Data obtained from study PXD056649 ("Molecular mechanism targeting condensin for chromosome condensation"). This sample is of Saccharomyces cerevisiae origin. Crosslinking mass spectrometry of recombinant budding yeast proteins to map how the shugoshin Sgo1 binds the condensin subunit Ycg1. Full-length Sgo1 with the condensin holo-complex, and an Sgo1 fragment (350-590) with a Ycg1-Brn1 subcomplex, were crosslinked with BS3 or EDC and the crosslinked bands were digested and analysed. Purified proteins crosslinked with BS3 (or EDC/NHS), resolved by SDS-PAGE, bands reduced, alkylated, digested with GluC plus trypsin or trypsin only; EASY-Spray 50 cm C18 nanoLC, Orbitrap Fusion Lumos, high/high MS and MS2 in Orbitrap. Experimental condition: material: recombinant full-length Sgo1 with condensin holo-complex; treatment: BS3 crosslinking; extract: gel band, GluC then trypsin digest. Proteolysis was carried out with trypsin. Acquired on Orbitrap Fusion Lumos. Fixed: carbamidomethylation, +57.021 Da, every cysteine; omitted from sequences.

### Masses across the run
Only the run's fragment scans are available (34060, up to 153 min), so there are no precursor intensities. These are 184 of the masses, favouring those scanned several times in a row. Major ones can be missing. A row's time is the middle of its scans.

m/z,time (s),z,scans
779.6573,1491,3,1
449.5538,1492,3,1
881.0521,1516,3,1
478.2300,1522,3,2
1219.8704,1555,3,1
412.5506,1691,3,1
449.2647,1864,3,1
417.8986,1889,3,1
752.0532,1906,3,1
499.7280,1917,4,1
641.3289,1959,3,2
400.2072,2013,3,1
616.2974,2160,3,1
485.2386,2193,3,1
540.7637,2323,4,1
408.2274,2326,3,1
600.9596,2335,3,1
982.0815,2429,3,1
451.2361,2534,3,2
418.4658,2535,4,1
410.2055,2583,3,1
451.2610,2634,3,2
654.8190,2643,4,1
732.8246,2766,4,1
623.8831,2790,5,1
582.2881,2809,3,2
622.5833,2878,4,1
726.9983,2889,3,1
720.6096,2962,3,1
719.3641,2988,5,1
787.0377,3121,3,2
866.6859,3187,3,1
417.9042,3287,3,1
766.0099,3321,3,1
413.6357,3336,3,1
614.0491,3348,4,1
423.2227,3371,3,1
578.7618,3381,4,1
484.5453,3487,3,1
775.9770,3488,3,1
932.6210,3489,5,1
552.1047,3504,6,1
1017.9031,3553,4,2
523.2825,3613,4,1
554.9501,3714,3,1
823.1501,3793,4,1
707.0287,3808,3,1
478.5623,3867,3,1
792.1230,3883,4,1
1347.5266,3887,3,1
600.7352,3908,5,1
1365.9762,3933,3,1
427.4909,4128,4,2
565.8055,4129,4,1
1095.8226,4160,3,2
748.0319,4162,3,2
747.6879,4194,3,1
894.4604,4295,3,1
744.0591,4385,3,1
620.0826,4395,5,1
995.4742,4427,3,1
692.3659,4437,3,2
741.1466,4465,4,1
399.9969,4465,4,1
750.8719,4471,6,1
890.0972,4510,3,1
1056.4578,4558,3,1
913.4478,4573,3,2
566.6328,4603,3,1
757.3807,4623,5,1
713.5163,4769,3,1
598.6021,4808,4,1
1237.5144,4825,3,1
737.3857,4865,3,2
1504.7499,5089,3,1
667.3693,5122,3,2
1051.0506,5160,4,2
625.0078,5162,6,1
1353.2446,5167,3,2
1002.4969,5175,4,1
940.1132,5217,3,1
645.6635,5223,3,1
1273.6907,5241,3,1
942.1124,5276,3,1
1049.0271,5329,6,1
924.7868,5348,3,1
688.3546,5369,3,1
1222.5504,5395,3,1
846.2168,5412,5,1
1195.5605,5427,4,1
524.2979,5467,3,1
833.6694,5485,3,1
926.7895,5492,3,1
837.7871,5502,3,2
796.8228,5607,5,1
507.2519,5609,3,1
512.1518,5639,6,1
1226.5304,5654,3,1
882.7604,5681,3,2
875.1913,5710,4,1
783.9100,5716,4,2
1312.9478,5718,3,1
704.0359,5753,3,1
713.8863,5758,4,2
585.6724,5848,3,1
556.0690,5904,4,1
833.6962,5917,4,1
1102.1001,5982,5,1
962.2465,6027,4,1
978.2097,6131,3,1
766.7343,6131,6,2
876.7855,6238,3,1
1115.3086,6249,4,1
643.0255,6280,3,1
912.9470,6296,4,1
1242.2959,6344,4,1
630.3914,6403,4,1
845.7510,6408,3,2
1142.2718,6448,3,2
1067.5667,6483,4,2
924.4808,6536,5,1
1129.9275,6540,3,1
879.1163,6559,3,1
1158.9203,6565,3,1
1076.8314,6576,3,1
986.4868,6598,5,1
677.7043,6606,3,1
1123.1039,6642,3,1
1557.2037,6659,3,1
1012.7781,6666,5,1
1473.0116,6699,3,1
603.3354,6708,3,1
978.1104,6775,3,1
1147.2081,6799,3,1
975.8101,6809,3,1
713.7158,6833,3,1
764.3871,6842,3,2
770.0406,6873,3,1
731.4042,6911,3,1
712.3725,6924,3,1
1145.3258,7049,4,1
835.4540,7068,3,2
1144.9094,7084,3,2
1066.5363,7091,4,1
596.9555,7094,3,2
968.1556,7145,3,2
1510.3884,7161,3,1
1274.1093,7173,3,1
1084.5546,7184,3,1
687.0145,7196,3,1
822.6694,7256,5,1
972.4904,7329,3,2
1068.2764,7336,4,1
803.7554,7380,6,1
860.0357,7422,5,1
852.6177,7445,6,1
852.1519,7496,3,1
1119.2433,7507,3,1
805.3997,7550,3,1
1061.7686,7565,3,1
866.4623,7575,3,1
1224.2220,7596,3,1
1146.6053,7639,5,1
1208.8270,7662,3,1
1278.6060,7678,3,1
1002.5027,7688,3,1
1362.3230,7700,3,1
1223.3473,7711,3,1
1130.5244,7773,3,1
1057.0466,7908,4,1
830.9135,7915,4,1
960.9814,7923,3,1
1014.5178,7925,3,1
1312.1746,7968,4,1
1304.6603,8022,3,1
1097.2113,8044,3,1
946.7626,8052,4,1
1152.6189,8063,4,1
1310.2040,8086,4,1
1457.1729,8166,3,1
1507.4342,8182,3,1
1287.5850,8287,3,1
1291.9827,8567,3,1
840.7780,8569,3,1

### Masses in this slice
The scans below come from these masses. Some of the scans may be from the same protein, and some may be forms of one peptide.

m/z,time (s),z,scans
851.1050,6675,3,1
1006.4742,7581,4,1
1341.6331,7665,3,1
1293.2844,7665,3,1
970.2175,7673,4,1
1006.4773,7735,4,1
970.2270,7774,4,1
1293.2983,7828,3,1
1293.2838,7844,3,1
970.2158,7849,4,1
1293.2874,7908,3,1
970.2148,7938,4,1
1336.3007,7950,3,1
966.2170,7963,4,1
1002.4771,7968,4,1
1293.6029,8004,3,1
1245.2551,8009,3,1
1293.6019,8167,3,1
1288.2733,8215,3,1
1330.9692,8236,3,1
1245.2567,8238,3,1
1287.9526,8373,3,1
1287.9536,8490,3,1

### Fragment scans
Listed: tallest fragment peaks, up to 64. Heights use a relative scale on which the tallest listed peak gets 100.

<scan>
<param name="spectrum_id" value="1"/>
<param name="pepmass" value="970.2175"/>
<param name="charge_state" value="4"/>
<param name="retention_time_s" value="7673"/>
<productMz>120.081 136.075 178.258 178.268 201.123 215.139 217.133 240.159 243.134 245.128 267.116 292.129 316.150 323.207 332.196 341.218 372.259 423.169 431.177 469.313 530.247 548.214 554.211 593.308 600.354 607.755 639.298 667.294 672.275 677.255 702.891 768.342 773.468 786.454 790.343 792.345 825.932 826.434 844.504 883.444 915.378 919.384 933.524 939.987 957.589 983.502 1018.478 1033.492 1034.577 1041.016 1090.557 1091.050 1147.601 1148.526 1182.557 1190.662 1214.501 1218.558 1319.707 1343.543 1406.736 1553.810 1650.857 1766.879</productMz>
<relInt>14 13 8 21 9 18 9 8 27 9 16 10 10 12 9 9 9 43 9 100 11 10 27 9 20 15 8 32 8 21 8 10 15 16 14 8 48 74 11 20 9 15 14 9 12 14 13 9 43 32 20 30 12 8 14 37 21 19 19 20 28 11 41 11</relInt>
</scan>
Possible sequences:
- MYQMITM(ox)GGNAELELVDSLDPFSEGVTFSVMPPKK (very strong, 99%)
Peak annotations:
immonium F 120.081
immonium Y 136.075
int SL 201.123
int IT 215.139
int PF-CO 217.133
int EL 243.134
int PF 245.128
a2+ 267.116
int YQ 292.129
int DSL 316.150
int PPK 323.207
y3+ 372.259
b3+ 423.169
int DSLD 431.177
y4+ 469.313
b4+ 554.211
y5+ 600.354
a5+ 639.298
b5+ 667.294
b6+ 768.342
y7+ 786.454
y15++ 825.932
y15++ isotope 826.434
y16++ 883.444
b7+ 915.378
y8+ 933.524
y17++ 939.987
y18++ 983.502
y9+ 1034.577
y19++ 1041.016
y20++ 1090.557
y20++ isotope 1091.050
y11+ 1190.662
b11+ 1214.501
y12+ 1319.707
b12+ 1343.543
y13+ 1406.736
y14+ 1553.810
y15+ 1650.857

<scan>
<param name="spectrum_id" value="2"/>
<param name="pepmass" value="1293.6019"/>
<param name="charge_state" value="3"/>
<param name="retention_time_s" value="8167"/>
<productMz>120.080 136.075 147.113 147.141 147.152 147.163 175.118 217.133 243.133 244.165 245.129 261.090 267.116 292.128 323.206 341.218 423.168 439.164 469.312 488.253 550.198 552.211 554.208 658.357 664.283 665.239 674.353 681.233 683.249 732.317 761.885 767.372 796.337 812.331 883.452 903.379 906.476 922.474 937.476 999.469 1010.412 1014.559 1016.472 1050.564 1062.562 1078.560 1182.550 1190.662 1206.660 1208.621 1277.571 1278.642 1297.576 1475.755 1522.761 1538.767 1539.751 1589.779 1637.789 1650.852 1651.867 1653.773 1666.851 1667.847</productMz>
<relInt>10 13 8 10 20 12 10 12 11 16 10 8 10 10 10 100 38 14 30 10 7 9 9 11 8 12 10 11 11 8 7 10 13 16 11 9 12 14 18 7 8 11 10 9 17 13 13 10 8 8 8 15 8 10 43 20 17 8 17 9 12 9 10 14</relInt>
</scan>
Possible sequences:
- EMYQMITM(ox)GGNAELELVDSLDPFSEGVTFSVMPPK (moderate, 80%)
- EMYQM(ox)ITMGGNAELELVDSLDPFSEGVTFSVMPPK (very weak, 5%)
- anything else (very weak, 15%)
The peaks do not settle the modification site.
Peak annotations for the leading candidate:
immonium F 120.080
immonium Y 136.075
y1+ 147.113
y2+ 244.165
b2+ 261.090
y3-H2O+ 323.206
y3+ 341.218
int MYQ 423.168
b4+ 552.211
int MYQM 554.208
y6+ 658.357
b5-H2O+ 665.239
b5+ 683.249
y14++ 761.885
b6+ 796.337
y8+ 906.476
y10+ 1062.562
y12+ 1278.642
y14+ 1522.761
y30-H2O++ 1589.779
y15+ 1637.789

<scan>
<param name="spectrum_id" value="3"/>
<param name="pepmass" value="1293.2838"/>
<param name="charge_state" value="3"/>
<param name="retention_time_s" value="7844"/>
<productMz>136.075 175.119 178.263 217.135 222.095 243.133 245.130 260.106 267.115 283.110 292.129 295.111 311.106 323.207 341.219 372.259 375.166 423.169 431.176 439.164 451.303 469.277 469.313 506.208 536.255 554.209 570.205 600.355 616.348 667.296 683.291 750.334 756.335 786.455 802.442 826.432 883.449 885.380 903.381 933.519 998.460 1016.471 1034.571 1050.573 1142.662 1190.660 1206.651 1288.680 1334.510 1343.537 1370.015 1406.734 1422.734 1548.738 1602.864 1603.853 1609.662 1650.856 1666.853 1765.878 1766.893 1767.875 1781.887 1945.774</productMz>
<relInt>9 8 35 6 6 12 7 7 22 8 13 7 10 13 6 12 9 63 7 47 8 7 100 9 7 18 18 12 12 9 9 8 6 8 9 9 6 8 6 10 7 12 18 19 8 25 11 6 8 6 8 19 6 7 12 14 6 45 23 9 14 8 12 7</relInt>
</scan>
The same neutral mass as scan 1, in a different charge state, but 3 min later. Recurring here: that scan's y5+, y7+, y8+, y9+, y11+, y13+, y15+ and y16++.
Possible sequences:
- MYQMITM(ox)GGNAELELVDSLDPFSEGVTFSVMPPKK (moderate, 80%)
- M(ox)YQMITMGGNAELELVDSLDPFSEGVTFSVMPPKK (very weak, 5%)
- anything else (very weak, 15%)
The peaks do not settle the modification site.
Peak annotations for the leading candidate:
immonium Y 136.075
int MI-CO 217.135
int EL 243.133
int MI 245.130
int QM 260.106
a2+ 267.115
int YQ 292.129
b2+ 295.111
int PPK 323.207
y3+ 372.259
b3+ 423.169
int DSLD 431.176
y4-H2O+ 451.303
y4+ 469.313
int YQMI 536.255
b4+ 554.209
y5+ 600.355
b5+ 667.296
b6-H2O+ 750.334
y7+ 786.455
y16++ 883.449
y8+ 933.519
y9+ 1034.571
y11+ 1190.660
b12+ 1343.537
y13+ 1406.734
y15+ 1650.856
y16+ 1765.878
y16+ isotope 1766.893

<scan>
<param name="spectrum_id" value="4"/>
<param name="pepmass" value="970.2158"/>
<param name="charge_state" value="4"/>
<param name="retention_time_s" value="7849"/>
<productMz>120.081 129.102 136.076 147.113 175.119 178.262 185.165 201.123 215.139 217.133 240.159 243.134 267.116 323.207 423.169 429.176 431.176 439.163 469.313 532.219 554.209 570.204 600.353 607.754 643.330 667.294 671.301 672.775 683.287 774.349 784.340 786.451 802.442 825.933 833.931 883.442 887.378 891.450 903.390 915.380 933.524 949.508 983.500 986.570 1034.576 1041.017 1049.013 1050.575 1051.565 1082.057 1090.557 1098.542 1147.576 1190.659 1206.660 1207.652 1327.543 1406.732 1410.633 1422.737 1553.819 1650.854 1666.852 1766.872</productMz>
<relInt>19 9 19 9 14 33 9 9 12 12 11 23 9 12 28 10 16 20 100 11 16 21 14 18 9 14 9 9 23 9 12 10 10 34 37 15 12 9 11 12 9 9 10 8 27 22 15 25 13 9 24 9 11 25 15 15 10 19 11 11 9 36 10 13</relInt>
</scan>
Same precursor as scan 1, but 3 min later. A modification may sit on another residue here, which would move the fragments between the two sites. Shared peaks include that scan's y13+, y14+, y15+, y15++, y16++, y18++, y19++ and y20++.
Possible sequences:
- M(ox)YQMITMGGNAELELVDSLDPFSEGVTFSVMPPKK (moderate, 65%)
- MYQM(ox)ITMGGNAELELVDSLDPFSEGVTFSVMPPKK (very weak, 30%)
- MYQMITM(ox)GGNAELELVDSLDPFSEGVTFSVMPPKK (very weak, 5%)
The peaks do not settle the modification site.
Peak annotations for the leading candidate:
immonium F 120.081
y1-H2O+ 129.102
immonium Y 136.076
y1+ 147.113
int SL 201.123
int IT 215.139
int EL 243.134
int PPK 323.207
int YQM 423.169
int DSLD 431.176
b3+ 439.163
y4+ 469.313
b4+ 570.204
y5+ 600.353
b5+ 683.287
b6+ 784.340
y7+ 786.451
y15++ 825.933
y16++ 883.442
a7+ 887.378
b7+ 915.380
y8+ 933.524
y18++ 983.500
y9+ 1034.576
y19++ 1041.017
y20++ 1090.557
y11+ 1190.659
y13+ 1406.732
y14+ 1553.819
y15+ 1650.854

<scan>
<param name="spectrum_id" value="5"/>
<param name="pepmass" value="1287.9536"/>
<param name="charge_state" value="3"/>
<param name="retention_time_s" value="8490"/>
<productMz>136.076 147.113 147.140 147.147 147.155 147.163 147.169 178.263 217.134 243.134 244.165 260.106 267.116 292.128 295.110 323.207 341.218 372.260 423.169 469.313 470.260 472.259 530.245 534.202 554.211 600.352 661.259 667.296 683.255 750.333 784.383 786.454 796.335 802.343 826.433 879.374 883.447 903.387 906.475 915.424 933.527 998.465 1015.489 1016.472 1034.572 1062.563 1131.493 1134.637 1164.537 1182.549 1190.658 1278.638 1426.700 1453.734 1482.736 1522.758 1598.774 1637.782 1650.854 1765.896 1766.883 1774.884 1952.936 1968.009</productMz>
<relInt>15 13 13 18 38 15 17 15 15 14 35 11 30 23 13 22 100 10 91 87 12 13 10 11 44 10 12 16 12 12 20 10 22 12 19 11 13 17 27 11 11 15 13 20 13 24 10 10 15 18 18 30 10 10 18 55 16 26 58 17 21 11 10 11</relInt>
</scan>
Against scan 1, the neutral mass is about 16.00 Da lighter. The peaks in common include scan 1's y4+, y5+, y7+, y8+, y9+, y11+, y15+ and y16++.
Possible sequences:
- MYQMITMGGNAELELVDSLDPFSEGVTFSVMPPKK (strong, 90%)
Peak annotations:
immonium Y 136.076
y1+ 147.113
a2+ 267.116
b2+ 295.110
int PPK 323.207
y3+ 372.260
b3+ 423.169
y4+ 469.313
b4+ 554.211
y5+ 600.352
b5+ 667.296
b6-H2O+ 750.333
y7+ 786.454
y16++ 883.447
y8+ 933.527
y9+ 1034.572
y11+ 1190.658
y27++ 1453.734
y15+ 1650.854
y16+ 1765.896

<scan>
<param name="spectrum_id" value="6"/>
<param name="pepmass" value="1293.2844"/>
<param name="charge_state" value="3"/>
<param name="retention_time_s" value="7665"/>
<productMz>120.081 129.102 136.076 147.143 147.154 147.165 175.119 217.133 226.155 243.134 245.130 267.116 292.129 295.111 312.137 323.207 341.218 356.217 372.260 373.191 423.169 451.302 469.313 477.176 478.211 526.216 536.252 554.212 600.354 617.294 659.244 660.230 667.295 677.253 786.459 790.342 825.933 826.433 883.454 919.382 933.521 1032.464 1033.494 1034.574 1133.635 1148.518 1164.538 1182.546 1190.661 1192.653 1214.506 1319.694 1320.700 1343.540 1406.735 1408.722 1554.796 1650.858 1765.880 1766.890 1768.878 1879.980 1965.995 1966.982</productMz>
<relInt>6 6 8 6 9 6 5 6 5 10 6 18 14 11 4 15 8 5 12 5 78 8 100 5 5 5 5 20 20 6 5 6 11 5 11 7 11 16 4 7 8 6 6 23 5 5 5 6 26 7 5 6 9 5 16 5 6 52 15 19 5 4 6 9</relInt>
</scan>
Same neutral mass as scan 1, in a different charge state and at about the same time. Recurring here: scan 1's y8+, y9+, y11+, y12+, y13+, y15+, y15++ and y16++.
Possible sequences:
- MYQMITM(ox)GGNAELELVDSLDPFSEGVTFSVMPPKK (very strong, 99%)
Peak annotations:
immonium F 120.081
y1-H2O+ 129.102
immonium Y 136.076
int PK 226.155
int EL 243.134
int MI 245.130
a2+ 267.116
int YQ 292.129
b2+ 295.111
int PPK 323.207
int LEL 356.217
y3+ 372.260
int QMI 373.191
b3+ 423.169
y4-H2O+ 451.302
y4+ 469.313
a4+ 526.216
int YQMI 536.252
b4+ 554.212
y5+ 600.354
int PFSEGV 617.294
b5+ 667.295
y7+ 786.459
y15++ 825.933
y15++ isotope 826.433
y16++ 883.454
y8+ 933.521
y9+ 1034.574
y10+ 1133.635
y11+ 1190.661
b11+ 1214.506
y12+ 1319.694
y12+ isotope 1320.700
b12+ 1343.540
y13+ 1406.735
y15+ 1650.858
y16+ 1765.880
y16+ isotope 1766.890
y18+ 1965.995
y18+ isotope 1966.982

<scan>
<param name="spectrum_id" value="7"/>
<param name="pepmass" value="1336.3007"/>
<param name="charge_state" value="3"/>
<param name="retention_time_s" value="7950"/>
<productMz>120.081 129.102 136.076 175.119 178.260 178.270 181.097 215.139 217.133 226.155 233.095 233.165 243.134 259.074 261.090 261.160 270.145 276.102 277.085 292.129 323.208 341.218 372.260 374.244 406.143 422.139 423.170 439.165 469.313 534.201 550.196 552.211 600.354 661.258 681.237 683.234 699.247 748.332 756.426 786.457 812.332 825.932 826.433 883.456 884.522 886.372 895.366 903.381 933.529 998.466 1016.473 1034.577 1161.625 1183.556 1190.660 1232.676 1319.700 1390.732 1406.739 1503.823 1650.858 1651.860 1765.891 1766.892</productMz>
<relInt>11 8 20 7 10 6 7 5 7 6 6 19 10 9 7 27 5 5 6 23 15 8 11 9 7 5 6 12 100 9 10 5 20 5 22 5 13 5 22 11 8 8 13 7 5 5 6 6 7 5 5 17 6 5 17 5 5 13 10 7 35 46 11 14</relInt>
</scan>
Possible sequences:
- EMYQM(ox)ITMGGNAELELVDSLDPFSEGVTFSVMPPKK (weak, 50%)
- EM(ox)YQMITMGGNAELELVDSLDPFSEGVTFSVMPPKK (weak, 40%)
The peaks do not settle the modification site.
Peak annotations for the leading candidate:
immonium F 120.081
y1-H2O+ 129.102
immonium Y 136.076
int IT 215.139
int PK 226.155
a2+ 233.095
int EL 243.134
b2+ 261.090
int QM(ox) 276.102
int YQ 292.129
int PPK 323.208
y3+ 372.260
b3-H2O+ 406.143
int MYQ 423.170
int YQM(ox) 439.165
y4+ 469.313
b4-H2O+ 534.201
b4+ 552.211
y5+ 600.354
b5-H2O+ 681.237
b5+ 699.247
b6-CH4SO+ 748.332
y7+ 786.457
b6+ 812.332
y15++ 825.932
y15++ isotope 826.433
y16++ 883.456
b7-H2O+ 895.366
y8+ 933.529
y9+ 1034.577
y11+ 1190.660
y12+ 1319.700
y13+ 1406.739
y15+ 1650.858
y15+ isotope 1651.860
y16+ 1765.891
y16+ isotope 1766.892

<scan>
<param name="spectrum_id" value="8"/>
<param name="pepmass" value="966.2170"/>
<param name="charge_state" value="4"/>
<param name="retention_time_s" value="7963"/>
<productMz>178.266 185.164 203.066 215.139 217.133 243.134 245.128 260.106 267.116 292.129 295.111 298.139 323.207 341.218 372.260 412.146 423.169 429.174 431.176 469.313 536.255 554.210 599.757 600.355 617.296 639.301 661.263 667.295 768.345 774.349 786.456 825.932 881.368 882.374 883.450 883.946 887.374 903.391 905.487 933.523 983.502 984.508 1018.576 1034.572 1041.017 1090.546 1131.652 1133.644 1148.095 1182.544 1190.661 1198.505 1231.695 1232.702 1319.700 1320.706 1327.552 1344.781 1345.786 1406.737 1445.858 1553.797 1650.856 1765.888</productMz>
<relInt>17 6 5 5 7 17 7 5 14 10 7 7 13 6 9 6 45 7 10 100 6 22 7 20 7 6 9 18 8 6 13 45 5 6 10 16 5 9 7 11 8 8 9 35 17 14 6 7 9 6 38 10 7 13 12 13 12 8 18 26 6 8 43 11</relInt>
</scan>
The same neutral mass as scan 5, in a different charge state, but 9 min earlier. The peaks in common include scan 5's y5+, y7+, y8+, y9+, y11+, y15+, y16+ and y16++.
Possible sequences:
- MYQMITMGGNAELELVDSLDPFSEGVTFSVMPPKK (very strong, 99%)
Peak annotations:
int DS 203.066
int IT 215.139
int PF-CO 217.133
int EL 243.134
int PF 245.128
int QM 260.106
a2+ 267.116
int YQ 292.129
b2+ 295.111
int PPK 323.207
y3+ 372.260
b3+ 423.169
int DSLD 431.176
y4+ 469.313
int YQMI 536.255
b4+ 554.210
y5+ 600.355
int PFSEGV 617.296
a5+ 639.301
b5+ 667.295
b6+ 768.345
y7+ 786.456
y15++ 825.932
b7-H2O+ 881.368
b7-H2O+ isotope 882.374
y16++ 883.450
y16++ isotope 883.946
y8+ 933.523
y18++ 983.502
y9+ 1034.572
y19++ 1041.017
y20++ 1090.546
y10+ 1133.644
y11+ 1190.661
b11+ 1198.505
y12+ 1319.700
y12+ isotope 1320.706
b12+ 1327.552
y13+ 1406.737
y14+ 1553.797
y15+ 1650.856
y16+ 1765.888

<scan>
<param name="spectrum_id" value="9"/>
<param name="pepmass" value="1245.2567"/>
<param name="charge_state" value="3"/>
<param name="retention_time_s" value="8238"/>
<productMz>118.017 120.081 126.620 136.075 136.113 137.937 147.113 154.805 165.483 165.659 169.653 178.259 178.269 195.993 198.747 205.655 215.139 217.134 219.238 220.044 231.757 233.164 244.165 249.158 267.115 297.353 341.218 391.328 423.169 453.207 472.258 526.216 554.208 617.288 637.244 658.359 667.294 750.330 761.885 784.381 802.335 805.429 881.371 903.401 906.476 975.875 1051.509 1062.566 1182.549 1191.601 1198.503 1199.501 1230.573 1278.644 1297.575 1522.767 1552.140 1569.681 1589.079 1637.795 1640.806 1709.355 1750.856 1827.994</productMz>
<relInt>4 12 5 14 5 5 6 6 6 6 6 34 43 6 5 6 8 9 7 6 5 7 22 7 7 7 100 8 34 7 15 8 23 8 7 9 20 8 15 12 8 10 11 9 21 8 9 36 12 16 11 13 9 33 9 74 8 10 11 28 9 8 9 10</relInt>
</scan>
Compared with scan 8, the neutral mass is about 128.09 Da lighter. Recurring here: scan 8's b3+, b4+, b5+ and b11+. Shifted by that mass: scan 8's y3+ to 244.165 (y2+ here), y4+ to 341.218 (y3+ here), y5+ to 472.258 (y4+ here), y7+ to 658.359 (y6+ here), y8+ to 805.429 (y7+ here).
Possible sequences:
- MYQMITMGGNAELELVDSLDPFSEGVTFSVMPPK (very strong, 99%)
Peak annotations:
immonium F 120.081
immonium Y 136.075
y1+ 147.113
int IT 215.139
y2+ 244.165
a2+ 267.115
y3+ 341.218
b3+ 423.169
y4+ 472.258
a4+ 526.216
b4+ 554.208
int PFSEGV 617.288
y6+ 658.359
b5+ 667.294
b6-H2O+ 750.330
y14++ 761.885
y7+ 805.429
b7-H2O+ 881.371
y8+ 906.476
y10+ 1062.566
y11+ 1191.601
b11+ 1198.503
b11+ isotope 1199.501
y12+ 1278.644
y14+ 1522.767
b14+ 1569.681
y15+ 1637.795
y16+ 1750.856

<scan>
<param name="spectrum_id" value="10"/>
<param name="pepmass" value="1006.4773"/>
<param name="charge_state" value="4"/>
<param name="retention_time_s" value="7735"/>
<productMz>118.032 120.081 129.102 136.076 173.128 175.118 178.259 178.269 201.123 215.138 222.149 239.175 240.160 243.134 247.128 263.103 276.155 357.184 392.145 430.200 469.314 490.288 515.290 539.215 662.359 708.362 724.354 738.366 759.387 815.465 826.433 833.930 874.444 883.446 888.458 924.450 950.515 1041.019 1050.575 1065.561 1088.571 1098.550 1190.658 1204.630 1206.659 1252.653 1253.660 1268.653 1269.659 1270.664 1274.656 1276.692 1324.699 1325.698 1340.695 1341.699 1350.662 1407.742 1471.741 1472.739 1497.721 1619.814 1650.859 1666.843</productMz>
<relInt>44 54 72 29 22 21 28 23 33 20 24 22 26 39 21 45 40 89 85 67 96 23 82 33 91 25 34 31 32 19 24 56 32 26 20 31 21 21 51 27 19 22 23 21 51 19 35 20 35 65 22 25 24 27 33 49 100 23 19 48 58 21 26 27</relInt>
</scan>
Possible sequences:
- EMYQM(ox)ITMGGNAELELVDSLDPFSEGVTFSVM(ox)PPKK (very weak, 30%)
- EMYQMITM(ox)GGNAELELVDSLDPFSEGVTFSVM(ox)PPKK (very weak, 20%)
- EM(ox)YQMITMGGNAELELVDSLDPFSEGVTFSVM(ox)PPKK (very weak, 5%)
- anything else (weak, 45%)
The peaks do not settle the modification site.
Peak annotations for the leading candidate:
immonium F 120.081
y1-H2O+ 129.102
immonium Y 136.076
y4+ 469.314
y15++ 833.930
y9+ 1050.575
y20++ 1098.550
y11+ 1206.659
y15+ 1666.843

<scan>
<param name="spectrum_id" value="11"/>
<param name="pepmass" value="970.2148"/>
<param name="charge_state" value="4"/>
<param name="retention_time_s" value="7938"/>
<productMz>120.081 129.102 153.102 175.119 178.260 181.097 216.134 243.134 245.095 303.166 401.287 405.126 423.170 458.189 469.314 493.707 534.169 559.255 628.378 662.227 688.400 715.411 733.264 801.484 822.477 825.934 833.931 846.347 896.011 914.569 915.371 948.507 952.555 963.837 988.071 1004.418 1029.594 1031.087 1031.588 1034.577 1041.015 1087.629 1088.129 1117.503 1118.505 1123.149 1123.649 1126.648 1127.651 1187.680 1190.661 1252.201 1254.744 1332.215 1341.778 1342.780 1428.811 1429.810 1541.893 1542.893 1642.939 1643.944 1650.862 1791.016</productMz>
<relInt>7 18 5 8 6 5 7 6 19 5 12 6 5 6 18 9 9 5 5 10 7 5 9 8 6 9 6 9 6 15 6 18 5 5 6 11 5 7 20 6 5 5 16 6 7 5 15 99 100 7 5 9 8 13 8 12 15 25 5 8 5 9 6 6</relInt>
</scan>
Possible sequences:
- MYQMITM(ox)GGNAELELVDSLDPFSEGVTFSVMPPKK (very weak, 35%)
- MYQM(ox)ITMGGNAELELVDSLDPFSEGVTFSVMPPKK (very weak, 20%)
- anything else (weak, 45%)
The peaks do not settle the modification site.
Peak annotations for the leading candidate:
immonium F 120.081
y1-H2O+ 129.102
b3+ 423.170
y4+ 469.314
y15++ 825.934
b7+ 915.371
y9+ 1034.577
y19++ 1041.015
y11+ 1190.661
y15+ 1650.862

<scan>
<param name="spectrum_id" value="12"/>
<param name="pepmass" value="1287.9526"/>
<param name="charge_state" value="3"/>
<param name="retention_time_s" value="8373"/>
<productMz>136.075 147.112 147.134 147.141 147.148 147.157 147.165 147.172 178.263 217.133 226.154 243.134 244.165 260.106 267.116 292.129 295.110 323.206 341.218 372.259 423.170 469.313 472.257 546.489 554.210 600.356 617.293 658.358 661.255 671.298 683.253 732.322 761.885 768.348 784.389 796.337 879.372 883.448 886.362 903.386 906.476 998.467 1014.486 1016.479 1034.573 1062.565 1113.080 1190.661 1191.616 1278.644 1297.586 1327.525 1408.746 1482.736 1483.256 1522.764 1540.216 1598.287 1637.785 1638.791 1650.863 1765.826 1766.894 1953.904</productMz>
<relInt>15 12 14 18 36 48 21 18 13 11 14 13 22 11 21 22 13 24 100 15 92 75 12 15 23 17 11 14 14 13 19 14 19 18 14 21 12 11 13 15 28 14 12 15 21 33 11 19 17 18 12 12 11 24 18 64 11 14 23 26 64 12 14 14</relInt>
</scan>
Same neutral mass as scan 8, in a different charge state, but 7 min later. Shared peaks include scan 8's b6+, y3+, y4+, y5+, y9+, y11+, y15+ and y16++.
Possible sequences:
- MYQMITMGGNAELELVDSLDPFSEGVTFSVMPPKK (strong, 90%)
Peak annotations:
immonium Y 136.075
y1+ 147.112
a2+ 267.116
b2+ 295.110
int PPK 323.206
y3+ 372.259
b3+ 423.170
y4+ 469.313
b4+ 554.210
y5+ 600.356
int PFSEGV 617.293
b6+ 768.348
y16++ 883.448
y9+ 1034.573
y11+ 1190.661
y30++ 1598.287
y15+ 1650.863

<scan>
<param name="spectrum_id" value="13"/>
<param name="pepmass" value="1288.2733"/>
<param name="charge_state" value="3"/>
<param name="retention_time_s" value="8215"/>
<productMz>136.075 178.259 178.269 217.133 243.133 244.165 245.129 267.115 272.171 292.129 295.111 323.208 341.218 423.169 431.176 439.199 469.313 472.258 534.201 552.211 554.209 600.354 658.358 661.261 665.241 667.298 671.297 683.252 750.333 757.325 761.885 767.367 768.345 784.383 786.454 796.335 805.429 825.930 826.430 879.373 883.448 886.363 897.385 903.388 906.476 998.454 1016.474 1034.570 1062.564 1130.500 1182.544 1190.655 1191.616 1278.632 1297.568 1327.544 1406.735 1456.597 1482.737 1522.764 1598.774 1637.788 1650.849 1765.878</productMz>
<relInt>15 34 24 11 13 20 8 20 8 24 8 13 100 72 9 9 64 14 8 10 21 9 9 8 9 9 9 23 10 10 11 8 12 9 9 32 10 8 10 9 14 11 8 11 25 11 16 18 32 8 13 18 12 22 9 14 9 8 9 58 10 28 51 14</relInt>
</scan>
Against scan 9, this peptide measures about 129.05 Da heavier. Recurring here: scan 9's y7+, y8+, y10+, y11+, y12+, y14+, y14++ and y15+. Moved by the same mass: that scan's b3+ to 552.211 (b4+ here), b4+ to 683.252 (b5+ here), b5+ to 796.335 (b6+ here), b11+ to 1327.544 (b12+ here).
Possible sequences:
- EMYQMITMGGNAELELVDSLDPFSEGVTFSVMPPK (very strong, 99%)
Peak annotations:
immonium Y 136.075
int PF-CO 217.133
int EL 243.133
y2+ 244.165
int PF 245.129
int MY-CO 267.115
int YQ 292.129
int MY 295.111
y3-H2O+ 323.208
y3+ 341.218
int MYQ 423.169
int DSLD 431.176
y4+ 472.258
b4-H2O+ 534.201
b4+ 552.211
int MYQM 554.209
y6+ 658.358
b5-H2O+ 665.241
b5+ 683.252
y14++ 761.885
a6+ 768.345
b6+ 796.335
y7+ 805.429
b7-H2O+ 879.373
b7+ 897.385
y8+ 906.476
y10+ 1062.564
y11+ 1191.616
y12+ 1278.632
b12+ 1327.544
b13+ 1456.597
y14+ 1522.764
y15+ 1637.788

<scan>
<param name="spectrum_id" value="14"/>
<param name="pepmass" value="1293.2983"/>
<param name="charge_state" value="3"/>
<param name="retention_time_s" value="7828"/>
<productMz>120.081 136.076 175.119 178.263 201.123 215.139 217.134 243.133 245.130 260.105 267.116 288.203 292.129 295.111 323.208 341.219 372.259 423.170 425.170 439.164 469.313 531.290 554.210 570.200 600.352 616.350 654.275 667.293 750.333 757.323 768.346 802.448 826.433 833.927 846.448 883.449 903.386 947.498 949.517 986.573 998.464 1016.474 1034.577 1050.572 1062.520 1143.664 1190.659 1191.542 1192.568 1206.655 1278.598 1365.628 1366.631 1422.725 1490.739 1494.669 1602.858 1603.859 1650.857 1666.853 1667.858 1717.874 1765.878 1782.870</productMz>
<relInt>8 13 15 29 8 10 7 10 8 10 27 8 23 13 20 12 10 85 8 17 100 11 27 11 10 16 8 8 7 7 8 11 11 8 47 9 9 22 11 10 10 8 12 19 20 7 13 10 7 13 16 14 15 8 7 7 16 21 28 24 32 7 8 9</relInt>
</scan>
Same neutral mass as scan 1, in a different charge state, but 3 min later. A modification may sit on another residue here, which would move the fragments between the two sites. Recurring here: that scan's b3+, b4+, b5+, b6+, y3+ and y4+.
Possible sequences:
- MYQMITMGGNAELELVDSLDPFSEGVTFSVM(ox)PPKK (strong, 90%)
Peak annotations:
immonium F 120.081
immonium Y 136.076
int SL 201.123
int IT 215.139
int EL 243.133
int MI 245.130
int QM 260.105
a2+ 267.116
int YQ 292.129
b2+ 295.111
int PPK 323.208
y3+ 372.259
b3+ 423.170
y4+ 469.313
b4+ 554.210
y5+ 616.350
b5+ 667.293
b6-H2O+ 750.333
b6+ 768.346
y7+ 802.448
y15++ 833.927
y8+ 949.517
y9-CH4SO+ 986.573
y9+ 1050.572
y11+ 1206.655
y13+ 1422.725
y15-CH4SO+ 1602.858
y15-CH4SO+ isotope 1603.859
y15+ 1666.853
y15+ isotope 1667.858
y16-CH4SO+ 1717.874

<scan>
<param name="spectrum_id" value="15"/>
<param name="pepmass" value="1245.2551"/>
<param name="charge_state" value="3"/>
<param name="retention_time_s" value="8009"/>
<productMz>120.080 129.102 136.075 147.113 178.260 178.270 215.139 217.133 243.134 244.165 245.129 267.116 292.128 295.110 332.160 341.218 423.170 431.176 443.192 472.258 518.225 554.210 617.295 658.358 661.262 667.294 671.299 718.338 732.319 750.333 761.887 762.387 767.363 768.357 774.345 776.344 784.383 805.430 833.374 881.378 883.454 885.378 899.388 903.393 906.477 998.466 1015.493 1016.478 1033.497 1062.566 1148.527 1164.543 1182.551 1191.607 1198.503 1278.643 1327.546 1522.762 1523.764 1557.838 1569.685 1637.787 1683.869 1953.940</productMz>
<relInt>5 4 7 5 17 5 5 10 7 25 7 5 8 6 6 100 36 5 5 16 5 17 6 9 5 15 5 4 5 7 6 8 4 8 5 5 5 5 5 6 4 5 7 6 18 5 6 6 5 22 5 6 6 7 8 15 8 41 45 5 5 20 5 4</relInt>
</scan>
Same precursor as scan 9, but 4 min earlier. Shared peaks include scan 9's y7+, y8+, y10+, y11+, y12+, y14+, y14++ and y15+.
Possible sequences:
- MYQMITMGGNAELELVDSLDPFSEGVTFSVMPPK (very strong, 99%)
Peak annotations:
immonium F 120.080
y1-H2O+ 129.102
immonium Y 136.075
y1+ 147.113
int IT 215.139
int PF-CO 217.133
int EL 243.134
y2+ 244.165
int PF 245.129
a2+ 267.116
int YQ 292.128
b2+ 295.110
int PFS 332.160
y3+ 341.218
b3+ 423.170
int DSLD 431.176
y4+ 472.258
int PFSEG 518.225
b4+ 554.210
int PFSEGV 617.295
y6+ 658.358
b5+ 667.294
b6-H2O+ 750.333
y14++ 761.887
y14++ isotope 762.387
y7+ 805.430
b7-H2O+ 881.378
b7+ 899.388
y8+ 906.477
y10+ 1062.566
y11+ 1191.607
b11+ 1198.503
y12+ 1278.643
b12+ 1327.546
y14+ 1522.762
y14+ isotope 1523.764
b14+ 1569.685
y15+ 1637.787

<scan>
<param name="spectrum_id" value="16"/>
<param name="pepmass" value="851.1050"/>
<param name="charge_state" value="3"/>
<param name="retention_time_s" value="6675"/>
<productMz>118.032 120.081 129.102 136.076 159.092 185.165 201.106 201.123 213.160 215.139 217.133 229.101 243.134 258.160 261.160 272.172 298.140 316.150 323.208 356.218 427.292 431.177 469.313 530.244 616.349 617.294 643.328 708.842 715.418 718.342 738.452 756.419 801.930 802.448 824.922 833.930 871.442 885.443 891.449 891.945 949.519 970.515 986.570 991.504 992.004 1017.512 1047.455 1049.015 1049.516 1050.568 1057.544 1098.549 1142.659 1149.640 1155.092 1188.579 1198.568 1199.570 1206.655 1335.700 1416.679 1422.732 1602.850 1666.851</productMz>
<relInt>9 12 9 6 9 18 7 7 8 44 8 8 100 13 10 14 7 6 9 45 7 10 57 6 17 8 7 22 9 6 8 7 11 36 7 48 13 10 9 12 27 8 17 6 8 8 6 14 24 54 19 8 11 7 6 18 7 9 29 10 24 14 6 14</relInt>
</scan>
Against scan 14, this peptide measures about 1326.58 Da lighter. Recurring here: scan 14's y5+, y7+, y8+, y9+, y11+, y13+, y15+ and y15++.
Possible sequences:
- LELVDSLDPFSEGVTFSVM(ox)PPKK (very strong, 99%)
Peak annotations:
immonium F 120.081
y1-H2O+ 129.102
int LV-CO 185.165
int SL 201.123
int LV 213.160
a2+ 215.139
b2+ 243.134
int DSL-H2O 298.140
int DSL 316.150
int PPK 323.208
b3+ 356.218
int DSLD 431.177
y4+ 469.313
y5+ 616.349
int PFSEGV 617.294
y6+ 715.418
y7-CH4SO+ 738.452
y15-CH4SO++ 801.930
y7+ 802.448
y15-H2O++ 824.922
y15++ 833.930
y16++ 891.449
y16++ isotope 891.945
y8+ 949.519
y9-CH4SO+ 986.570
y18++ 991.504
y18++ isotope 992.004
y19++ 1049.015
y19++ isotope 1049.516
y9+ 1050.568
y20++ 1098.549
y11-CH4SO+ 1142.659
y10+ 1149.640
y21++ 1155.092
y11+ 1206.655
y12+ 1335.700
y13+ 1422.732
y15-CH4SO+ 1602.850
y15+ 1666.851

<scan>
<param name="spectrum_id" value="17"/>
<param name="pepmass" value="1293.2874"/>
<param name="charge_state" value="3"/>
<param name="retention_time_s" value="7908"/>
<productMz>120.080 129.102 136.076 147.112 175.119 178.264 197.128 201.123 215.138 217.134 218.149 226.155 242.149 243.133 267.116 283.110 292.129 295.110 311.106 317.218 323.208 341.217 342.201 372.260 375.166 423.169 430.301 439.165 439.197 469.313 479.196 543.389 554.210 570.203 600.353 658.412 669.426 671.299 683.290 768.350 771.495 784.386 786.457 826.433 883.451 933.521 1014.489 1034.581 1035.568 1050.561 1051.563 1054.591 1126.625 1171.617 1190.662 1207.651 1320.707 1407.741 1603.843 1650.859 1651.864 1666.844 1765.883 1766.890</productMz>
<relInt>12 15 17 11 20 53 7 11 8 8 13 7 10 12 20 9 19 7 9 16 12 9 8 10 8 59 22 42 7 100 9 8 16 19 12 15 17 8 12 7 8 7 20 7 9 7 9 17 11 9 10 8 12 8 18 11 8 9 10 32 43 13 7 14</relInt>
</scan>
Possible sequences:
- MYQMITM(ox)GGNAELELVDSLDPFSEGVTFSVMPPKK (weak, 40%)
- MYQM(ox)ITMGGNAELELVDSLDPFSEGVTFSVMPPKK (very weak, 25%)
- M(ox)YQMITMGGNAELELVDSLDPFSEGVTFSVMPPKK (very weak, 20%)
The peaks do not settle the modification site.
Peak annotations for the leading candidate:
immonium F 120.080
y1-H2O+ 129.102
immonium Y 136.076
y1+ 147.112
a2+ 267.116
b2+ 295.110
int PPK 323.208
int ELV 342.201
y3+ 372.260
b3+ 423.169
y4+ 469.313
b4+ 554.210
y5+ 600.353
b6+ 768.350
y7+ 786.457
y16++ 883.451
y8+ 933.521
y9+ 1034.581
y11+ 1190.662
y15+ 1650.859
y15+ isotope 1651.864
y16+ 1765.883
y16+ isotope 1766.890

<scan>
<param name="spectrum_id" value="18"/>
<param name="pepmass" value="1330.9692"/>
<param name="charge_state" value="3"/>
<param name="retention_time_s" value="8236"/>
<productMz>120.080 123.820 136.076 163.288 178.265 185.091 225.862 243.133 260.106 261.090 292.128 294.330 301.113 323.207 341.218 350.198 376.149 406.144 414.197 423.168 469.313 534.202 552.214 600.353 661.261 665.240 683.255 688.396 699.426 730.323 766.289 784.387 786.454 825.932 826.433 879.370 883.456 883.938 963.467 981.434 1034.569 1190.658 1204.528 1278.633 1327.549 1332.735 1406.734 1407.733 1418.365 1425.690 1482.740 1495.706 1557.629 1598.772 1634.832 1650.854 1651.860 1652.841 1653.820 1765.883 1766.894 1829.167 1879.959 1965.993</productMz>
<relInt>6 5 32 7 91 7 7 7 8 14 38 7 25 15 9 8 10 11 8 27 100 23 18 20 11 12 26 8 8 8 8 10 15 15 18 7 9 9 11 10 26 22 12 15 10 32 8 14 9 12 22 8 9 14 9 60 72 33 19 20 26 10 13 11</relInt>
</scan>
Compared with scan 13, this peptide measures about 128.09 Da heavier. The peaks in common include scan 13's b4+, b5+ and b12+. Shifted by that mass: that scan's y3+ to 469.313 (y4+ here), y4+ to 600.353 (y5+ here), y6+ to 786.454 (y7+ here), y8+ to 1034.569 (y9+ here), y10+ to 1190.658 (y11+ here).
Possible sequences:
- EMYQMITMGGNAELELVDSLDPFSEGVTFSVMPPKK (strong, 90%)
Peak annotations:
immonium F 120.080
immonium Y 136.076
int EL 243.133
int QM 260.106
b2+ 261.090
int YQ 292.128
int PPK 323.207
b3-H2O+ 406.144
int MYQ 423.168
y4+ 469.313
b4-H2O+ 534.202
b4+ 552.214
y5+ 600.353
b5-H2O+ 665.240
b5+ 683.255
y6+ 699.426
y7+ 786.454
y15++ 825.932
y15++ isotope 826.433
b7-H2O+ 879.370
y9+ 1034.569
y11+ 1190.658
b12+ 1327.549
y13+ 1406.734
y13+ isotope 1407.733
y15+ 1650.854
y15+ isotope 1651.860
y16+ 1765.883
y16+ isotope 1766.894
y18+ 1965.993

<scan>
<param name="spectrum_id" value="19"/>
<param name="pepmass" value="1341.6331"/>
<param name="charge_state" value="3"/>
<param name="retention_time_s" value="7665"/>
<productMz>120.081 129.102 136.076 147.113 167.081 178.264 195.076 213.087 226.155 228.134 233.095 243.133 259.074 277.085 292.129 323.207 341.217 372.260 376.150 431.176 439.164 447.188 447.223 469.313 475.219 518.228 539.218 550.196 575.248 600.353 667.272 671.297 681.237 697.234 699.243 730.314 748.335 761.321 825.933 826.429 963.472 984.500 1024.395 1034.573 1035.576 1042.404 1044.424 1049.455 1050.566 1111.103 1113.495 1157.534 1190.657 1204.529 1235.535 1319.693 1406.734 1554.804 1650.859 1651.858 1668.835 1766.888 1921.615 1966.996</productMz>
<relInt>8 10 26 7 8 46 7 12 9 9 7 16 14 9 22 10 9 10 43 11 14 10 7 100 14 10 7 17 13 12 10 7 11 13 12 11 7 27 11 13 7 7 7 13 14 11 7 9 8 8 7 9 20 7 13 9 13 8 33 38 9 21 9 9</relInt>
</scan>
Against scan 18, the neutral mass is about 31.99 Da heavier. The peaks in common include scan 18's y4+, y5+, y9+, y11+, y13+, y15+ and y15++.
Possible sequences:
- EM(ox)YQMITM(ox)GGNAELELVDSLDPFSEGVTFSVMPPKK (strong, 85%)
- anything else (very weak, 15%)
Peak annotations:
immonium F 120.081
y1-H2O+ 129.102
immonium Y 136.076
y1+ 147.113
b2-CH4SO+ 213.087
b2-H2O+ 259.074
b2+ 277.085
int PPK 323.207
y3+ 372.260
b3-CH4SO+ 376.150
int DSLD 431.176
int M(ox)YQ 439.164
int DPFS 447.188
y4+ 469.313
b4-H2O+ 550.196
y5+ 600.353
b5-H2O+ 681.237
b5+ 699.243
b6-CH4SO+ 748.335
y15++ 825.933
y15++ isotope 826.429
y9+ 1034.573
y9+ isotope 1035.576
b8-H2O+ 1042.404
y11+ 1190.657
y12+ 1319.693
y13+ 1406.734
y15+ 1650.859
y15+ isotope 1651.858

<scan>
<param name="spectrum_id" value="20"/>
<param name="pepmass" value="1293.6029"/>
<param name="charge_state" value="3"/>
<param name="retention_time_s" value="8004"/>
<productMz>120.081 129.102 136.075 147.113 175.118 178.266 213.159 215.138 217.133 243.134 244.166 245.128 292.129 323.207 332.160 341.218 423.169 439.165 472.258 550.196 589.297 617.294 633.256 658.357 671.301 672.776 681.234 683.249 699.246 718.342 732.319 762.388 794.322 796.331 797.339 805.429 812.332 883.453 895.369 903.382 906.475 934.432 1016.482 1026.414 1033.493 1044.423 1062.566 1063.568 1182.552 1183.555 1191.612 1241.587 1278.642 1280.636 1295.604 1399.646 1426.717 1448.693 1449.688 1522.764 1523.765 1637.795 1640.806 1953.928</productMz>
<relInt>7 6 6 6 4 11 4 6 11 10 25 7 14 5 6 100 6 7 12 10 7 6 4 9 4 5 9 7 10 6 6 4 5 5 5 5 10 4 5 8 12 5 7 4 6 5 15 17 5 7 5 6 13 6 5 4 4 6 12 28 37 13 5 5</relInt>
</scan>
Against scan 13, this peptide measures about 15.99 Da heavier. The peaks in common include scan 13's y6+, y7+, y8+, y10+, y11+, y12+, y14+ and y15+. Moved by the same mass: scan 13's b5+ to 699.246, b6+ to 812.332.
Possible sequences:
- EM(ox)YQMITMGGNAELELVDSLDPFSEGVTFSVMPPK (moderate, 80%)
- EMYQM(ox)ITMGGNAELELVDSLDPFSEGVTFSVMPPK (very weak, 10%)
The peaks do not settle the modification site.
Peak annotations for the leading candidate:
immonium F 120.081
y1-H2O+ 129.102
immonium Y 136.075
y1+ 147.113
int LV 213.159
int IT 215.138
int PF-CO 217.133
int EL 243.134
y2+ 244.166
int PF 245.128
int YQ 292.129
y3-H2O+ 323.207
int PFS 332.160
y3+ 341.218
int YQM 423.169
int M(ox)YQ 439.165
y4+ 472.258
b4-H2O+ 550.196
int PFSEGV 617.294
y6+ 658.357
b5-H2O+ 681.234
b5+ 699.246
b6-H2O+ 794.322
y7+ 805.429
b6+ 812.332
b7-H2O+ 895.369
y8+ 906.475
b8-H2O+ 1026.414
b8+ 1044.423
y10+ 1062.566
y10+ isotope 1063.568
y11+ 1191.612
y12+ 1278.642
y14+ 1522.764
y14+ isotope 1523.765
y15+ 1637.795

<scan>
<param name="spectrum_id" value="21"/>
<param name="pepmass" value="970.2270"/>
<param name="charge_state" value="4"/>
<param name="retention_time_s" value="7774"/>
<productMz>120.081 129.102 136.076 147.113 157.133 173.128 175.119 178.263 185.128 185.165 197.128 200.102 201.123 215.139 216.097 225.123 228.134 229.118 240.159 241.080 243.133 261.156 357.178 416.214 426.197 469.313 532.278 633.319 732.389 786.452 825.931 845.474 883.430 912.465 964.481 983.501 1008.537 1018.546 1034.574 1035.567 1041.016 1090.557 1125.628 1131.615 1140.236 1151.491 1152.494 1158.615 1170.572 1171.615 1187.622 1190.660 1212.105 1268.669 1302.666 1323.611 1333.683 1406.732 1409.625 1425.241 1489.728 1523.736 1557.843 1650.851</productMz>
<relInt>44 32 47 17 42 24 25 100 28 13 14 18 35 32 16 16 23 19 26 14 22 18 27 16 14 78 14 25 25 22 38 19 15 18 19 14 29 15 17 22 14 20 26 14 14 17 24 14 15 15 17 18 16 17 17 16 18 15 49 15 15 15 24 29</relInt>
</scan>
Possible sequences:
- MYQM(ox)ITMGGNAELELVDSLDPFSEGVTFSVMPPKK (weak, 40%)
- MYQMITM(ox)GGNAELELVDSLDPFSEGVTFSVMPPKK (weak, 40%)
- M(ox)YQMITMGGNAELELVDSLDPFSEGVTFSVMPPKK (very weak, 10%)
The peaks do not settle the modification site.
Peak annotations for the leading candidate:
immonium F 120.081
y1-H2O+ 129.102
immonium Y 136.076
y1+ 147.113
y4+ 469.313
y7+ 786.452
y15++ 825.931
y25+++ 912.465
y18++ 983.501
y9+ 1034.574
y19++ 1041.016
y20++ 1090.557
y11+ 1190.660
y12-NH3+ 1302.666
y13+ 1406.732
y15+ 1650.851

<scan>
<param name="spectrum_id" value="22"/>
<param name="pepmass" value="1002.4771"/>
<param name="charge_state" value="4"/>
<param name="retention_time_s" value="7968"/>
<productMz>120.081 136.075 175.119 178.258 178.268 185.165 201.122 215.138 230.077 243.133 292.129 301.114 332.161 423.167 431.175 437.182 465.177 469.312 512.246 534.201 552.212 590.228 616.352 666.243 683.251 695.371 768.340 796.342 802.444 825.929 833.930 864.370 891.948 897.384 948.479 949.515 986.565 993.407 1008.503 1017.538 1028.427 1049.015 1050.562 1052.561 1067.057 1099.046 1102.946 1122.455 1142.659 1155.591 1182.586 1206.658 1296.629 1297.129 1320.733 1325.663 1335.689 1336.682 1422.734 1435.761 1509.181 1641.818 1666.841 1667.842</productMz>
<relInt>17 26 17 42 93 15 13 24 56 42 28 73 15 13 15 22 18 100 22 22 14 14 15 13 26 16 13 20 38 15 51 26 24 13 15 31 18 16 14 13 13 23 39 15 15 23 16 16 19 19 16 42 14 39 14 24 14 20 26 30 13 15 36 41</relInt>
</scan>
Relative to scan 18, the neutral mass is about 15.99 Da heavier. Recurring here: scan 18's b4+, b5+ and y4+. Shifted by that mass: scan 18's y5+ to 616.352, y7+ to 802.444, y9+ to 1050.562, y11+ to 1206.658, y13+ to 1422.734.
Possible sequences:
- EMYQMITMGGNAELELVDSLDPFSEGVTFSVM(ox)PPKK (strong, 90%)
Peak annotations:
immonium F 120.081
immonium Y 136.075
int PFS 332.161
int MYQ 423.167
int DSLD 431.175
y4+ 469.312
b4-H2O+ 534.201
b4+ 552.212
y5+ 616.352
b5+ 683.251
a6+ 768.340
b6+ 796.342
y7+ 802.444
y15++ 833.930
b7+ 897.384
y8+ 949.515
y9-CH4SO+ 986.565
b8+ 1028.427
y19++ 1049.015
y9+ 1050.562
y11-CH4SO+ 1142.659
y11+ 1206.658
y12+ 1335.689
y12+ isotope 1336.682
y13+ 1422.734
y15+ 1666.841
y15+ isotope 1667.842

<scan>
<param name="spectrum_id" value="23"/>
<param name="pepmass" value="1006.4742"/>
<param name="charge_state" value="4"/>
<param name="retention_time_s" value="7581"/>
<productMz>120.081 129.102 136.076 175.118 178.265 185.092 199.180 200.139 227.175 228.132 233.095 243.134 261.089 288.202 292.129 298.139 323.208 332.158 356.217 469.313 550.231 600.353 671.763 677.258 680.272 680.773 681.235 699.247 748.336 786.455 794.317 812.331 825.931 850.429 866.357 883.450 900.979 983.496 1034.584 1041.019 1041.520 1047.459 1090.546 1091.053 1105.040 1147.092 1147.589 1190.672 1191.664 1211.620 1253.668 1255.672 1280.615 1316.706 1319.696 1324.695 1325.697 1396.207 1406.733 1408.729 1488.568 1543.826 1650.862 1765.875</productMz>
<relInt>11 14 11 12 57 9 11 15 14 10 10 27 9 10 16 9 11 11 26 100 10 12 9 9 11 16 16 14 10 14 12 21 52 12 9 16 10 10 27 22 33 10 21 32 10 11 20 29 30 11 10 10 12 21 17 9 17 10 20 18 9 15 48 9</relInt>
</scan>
Same neutral mass as scan 19, at another charge. A modification may sit on another residue here, which would move the fragments between the two sites. The peaks in common include that scan's y4+, y5+, y9+, y11+, y12+, y13+, y15+ and y15++.
Possible sequences:
- EMYQM(ox)ITM(ox)GGNAELELVDSLDPFSEGVTFSVMPPKK (strong, 95%)
Peak annotations:
immonium F 120.081
y1-H2O+ 129.102
immonium Y 136.076
a2+ 233.095
int EL 243.134
b2+ 261.089
int YQ 292.129
int PPK 323.208
int PFS 332.158
int LEL 356.217
y4+ 469.313
y5+ 600.353
b5-H2O+ 681.235
b5+ 699.247
b6-CH4SO+ 748.336
y7+ 786.455
b6-H2O+ 794.317
b6+ 812.331
y15++ 825.931
y16++ 883.450
y18++ 983.496
y9+ 1034.584
y19++ 1041.019
y19++ isotope 1041.520
y20++ 1090.546
y20++ isotope 1091.053
y21++ 1147.092
y21++ isotope 1147.589
y11+ 1190.672
y22++ 1211.620
y12+ 1319.696
y13+ 1406.733
b13+ 1488.568
y15+ 1650.862
y16+ 1765.875

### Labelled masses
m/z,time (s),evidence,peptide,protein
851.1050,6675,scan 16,LELVDSLDPFSEGVTFSVM(ox)PPKK,SMC4
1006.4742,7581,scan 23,EMYQM(ox)ITM(ox)GGNAELELVDSLDPFSEGVTFSVMPPKK,SMC4
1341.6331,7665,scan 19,EM(ox)YQMITM(ox)GGNAELELVDSLDPFSEGVTFSVMPPKK,SMC4
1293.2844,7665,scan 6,MYQMITM(ox)GGNAELELVDSLDPFSEGVTFSVMPPKK,SMC4
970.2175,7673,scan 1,MYQMITM(ox)GGNAELELVDSLDPFSEGVTFSVMPPKK,SMC4
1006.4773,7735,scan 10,EMYQM(ox)ITMGGNAELELVDSLDPFSEGVTFSVM(ox)PPKK (only a guess),"SMC4, if the peptide is right"
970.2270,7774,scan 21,MYQM(ox)ITMGGNAELELVDSLDPFSEGVTFSVMPPKK (site uncertain),SMC4
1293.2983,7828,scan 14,MYQMITMGGNAELELVDSLDPFSEGVTFSVM(ox)PPKK,SMC4
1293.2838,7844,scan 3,MYQMITM(ox)GGNAELELVDSLDPFSEGVTFSVMPPKK (site uncertain),SMC4
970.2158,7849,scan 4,M(ox)YQMITMGGNAELELVDSLDPFSEGVTFSVMPPKK (site uncertain),SMC4
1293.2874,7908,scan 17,MYQMITM(ox)GGNAELELVDSLDPFSEGVTFSVMPPKK (site uncertain),SMC4
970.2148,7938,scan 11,MYQMITM(ox)GGNAELELVDSLDPFSEGVTFSVMPPKK (only a guess),"SMC4, if the peptide is right"
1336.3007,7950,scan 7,EMYQM(ox)ITMGGNAELELVDSLDPFSEGVTFSVMPPKK (site uncertain),SMC4
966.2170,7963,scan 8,MYQMITMGGNAELELVDSLDPFSEGVTFSVMPPKK,SMC4
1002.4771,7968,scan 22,EMYQMITMGGNAELELVDSLDPFSEGVTFSVM(ox)PPKK,SMC4
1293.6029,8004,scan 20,EM(ox)YQMITMGGNAELELVDSLDPFSEGVTFSVMPPK (site uncertain),SMC4
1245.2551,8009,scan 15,MYQMITMGGNAELELVDSLDPFSEGVTFSVMPPK,SMC4
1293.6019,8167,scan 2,EMYQMITM(ox)GGNAELELVDSLDPFSEGVTFSVMPPK (site uncertain),SMC4
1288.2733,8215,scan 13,EMYQMITMGGNAELELVDSLDPFSEGVTFSVMPPK,SMC4
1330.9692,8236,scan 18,EMYQMITMGGNAELELVDSLDPFSEGVTFSVMPPKK,SMC4
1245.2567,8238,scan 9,MYQMITMGGNAELELVDSLDPFSEGVTFSVMPPK,SMC4
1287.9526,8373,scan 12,MYQMITMGGNAELELVDSLDPFSEGVTFSVMPPKK,SMC4
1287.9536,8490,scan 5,MYQMITMGGNAELELVDSLDPFSEGVTFSVMPPKK,SMC4

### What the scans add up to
- Scans 1, 2, 3, 4, 5, 6, 7, 8, 9, 12, 13, 14, 15, 16, 17, 18, 19, 20, 21, 22 and 23: 5 peptides of Structural maintenance of chromosomes protein 4 (SMC4, Q12267). These scans cover residues 1280-1315 of its 1418 residues. Scans 10 and 11 may belong here too.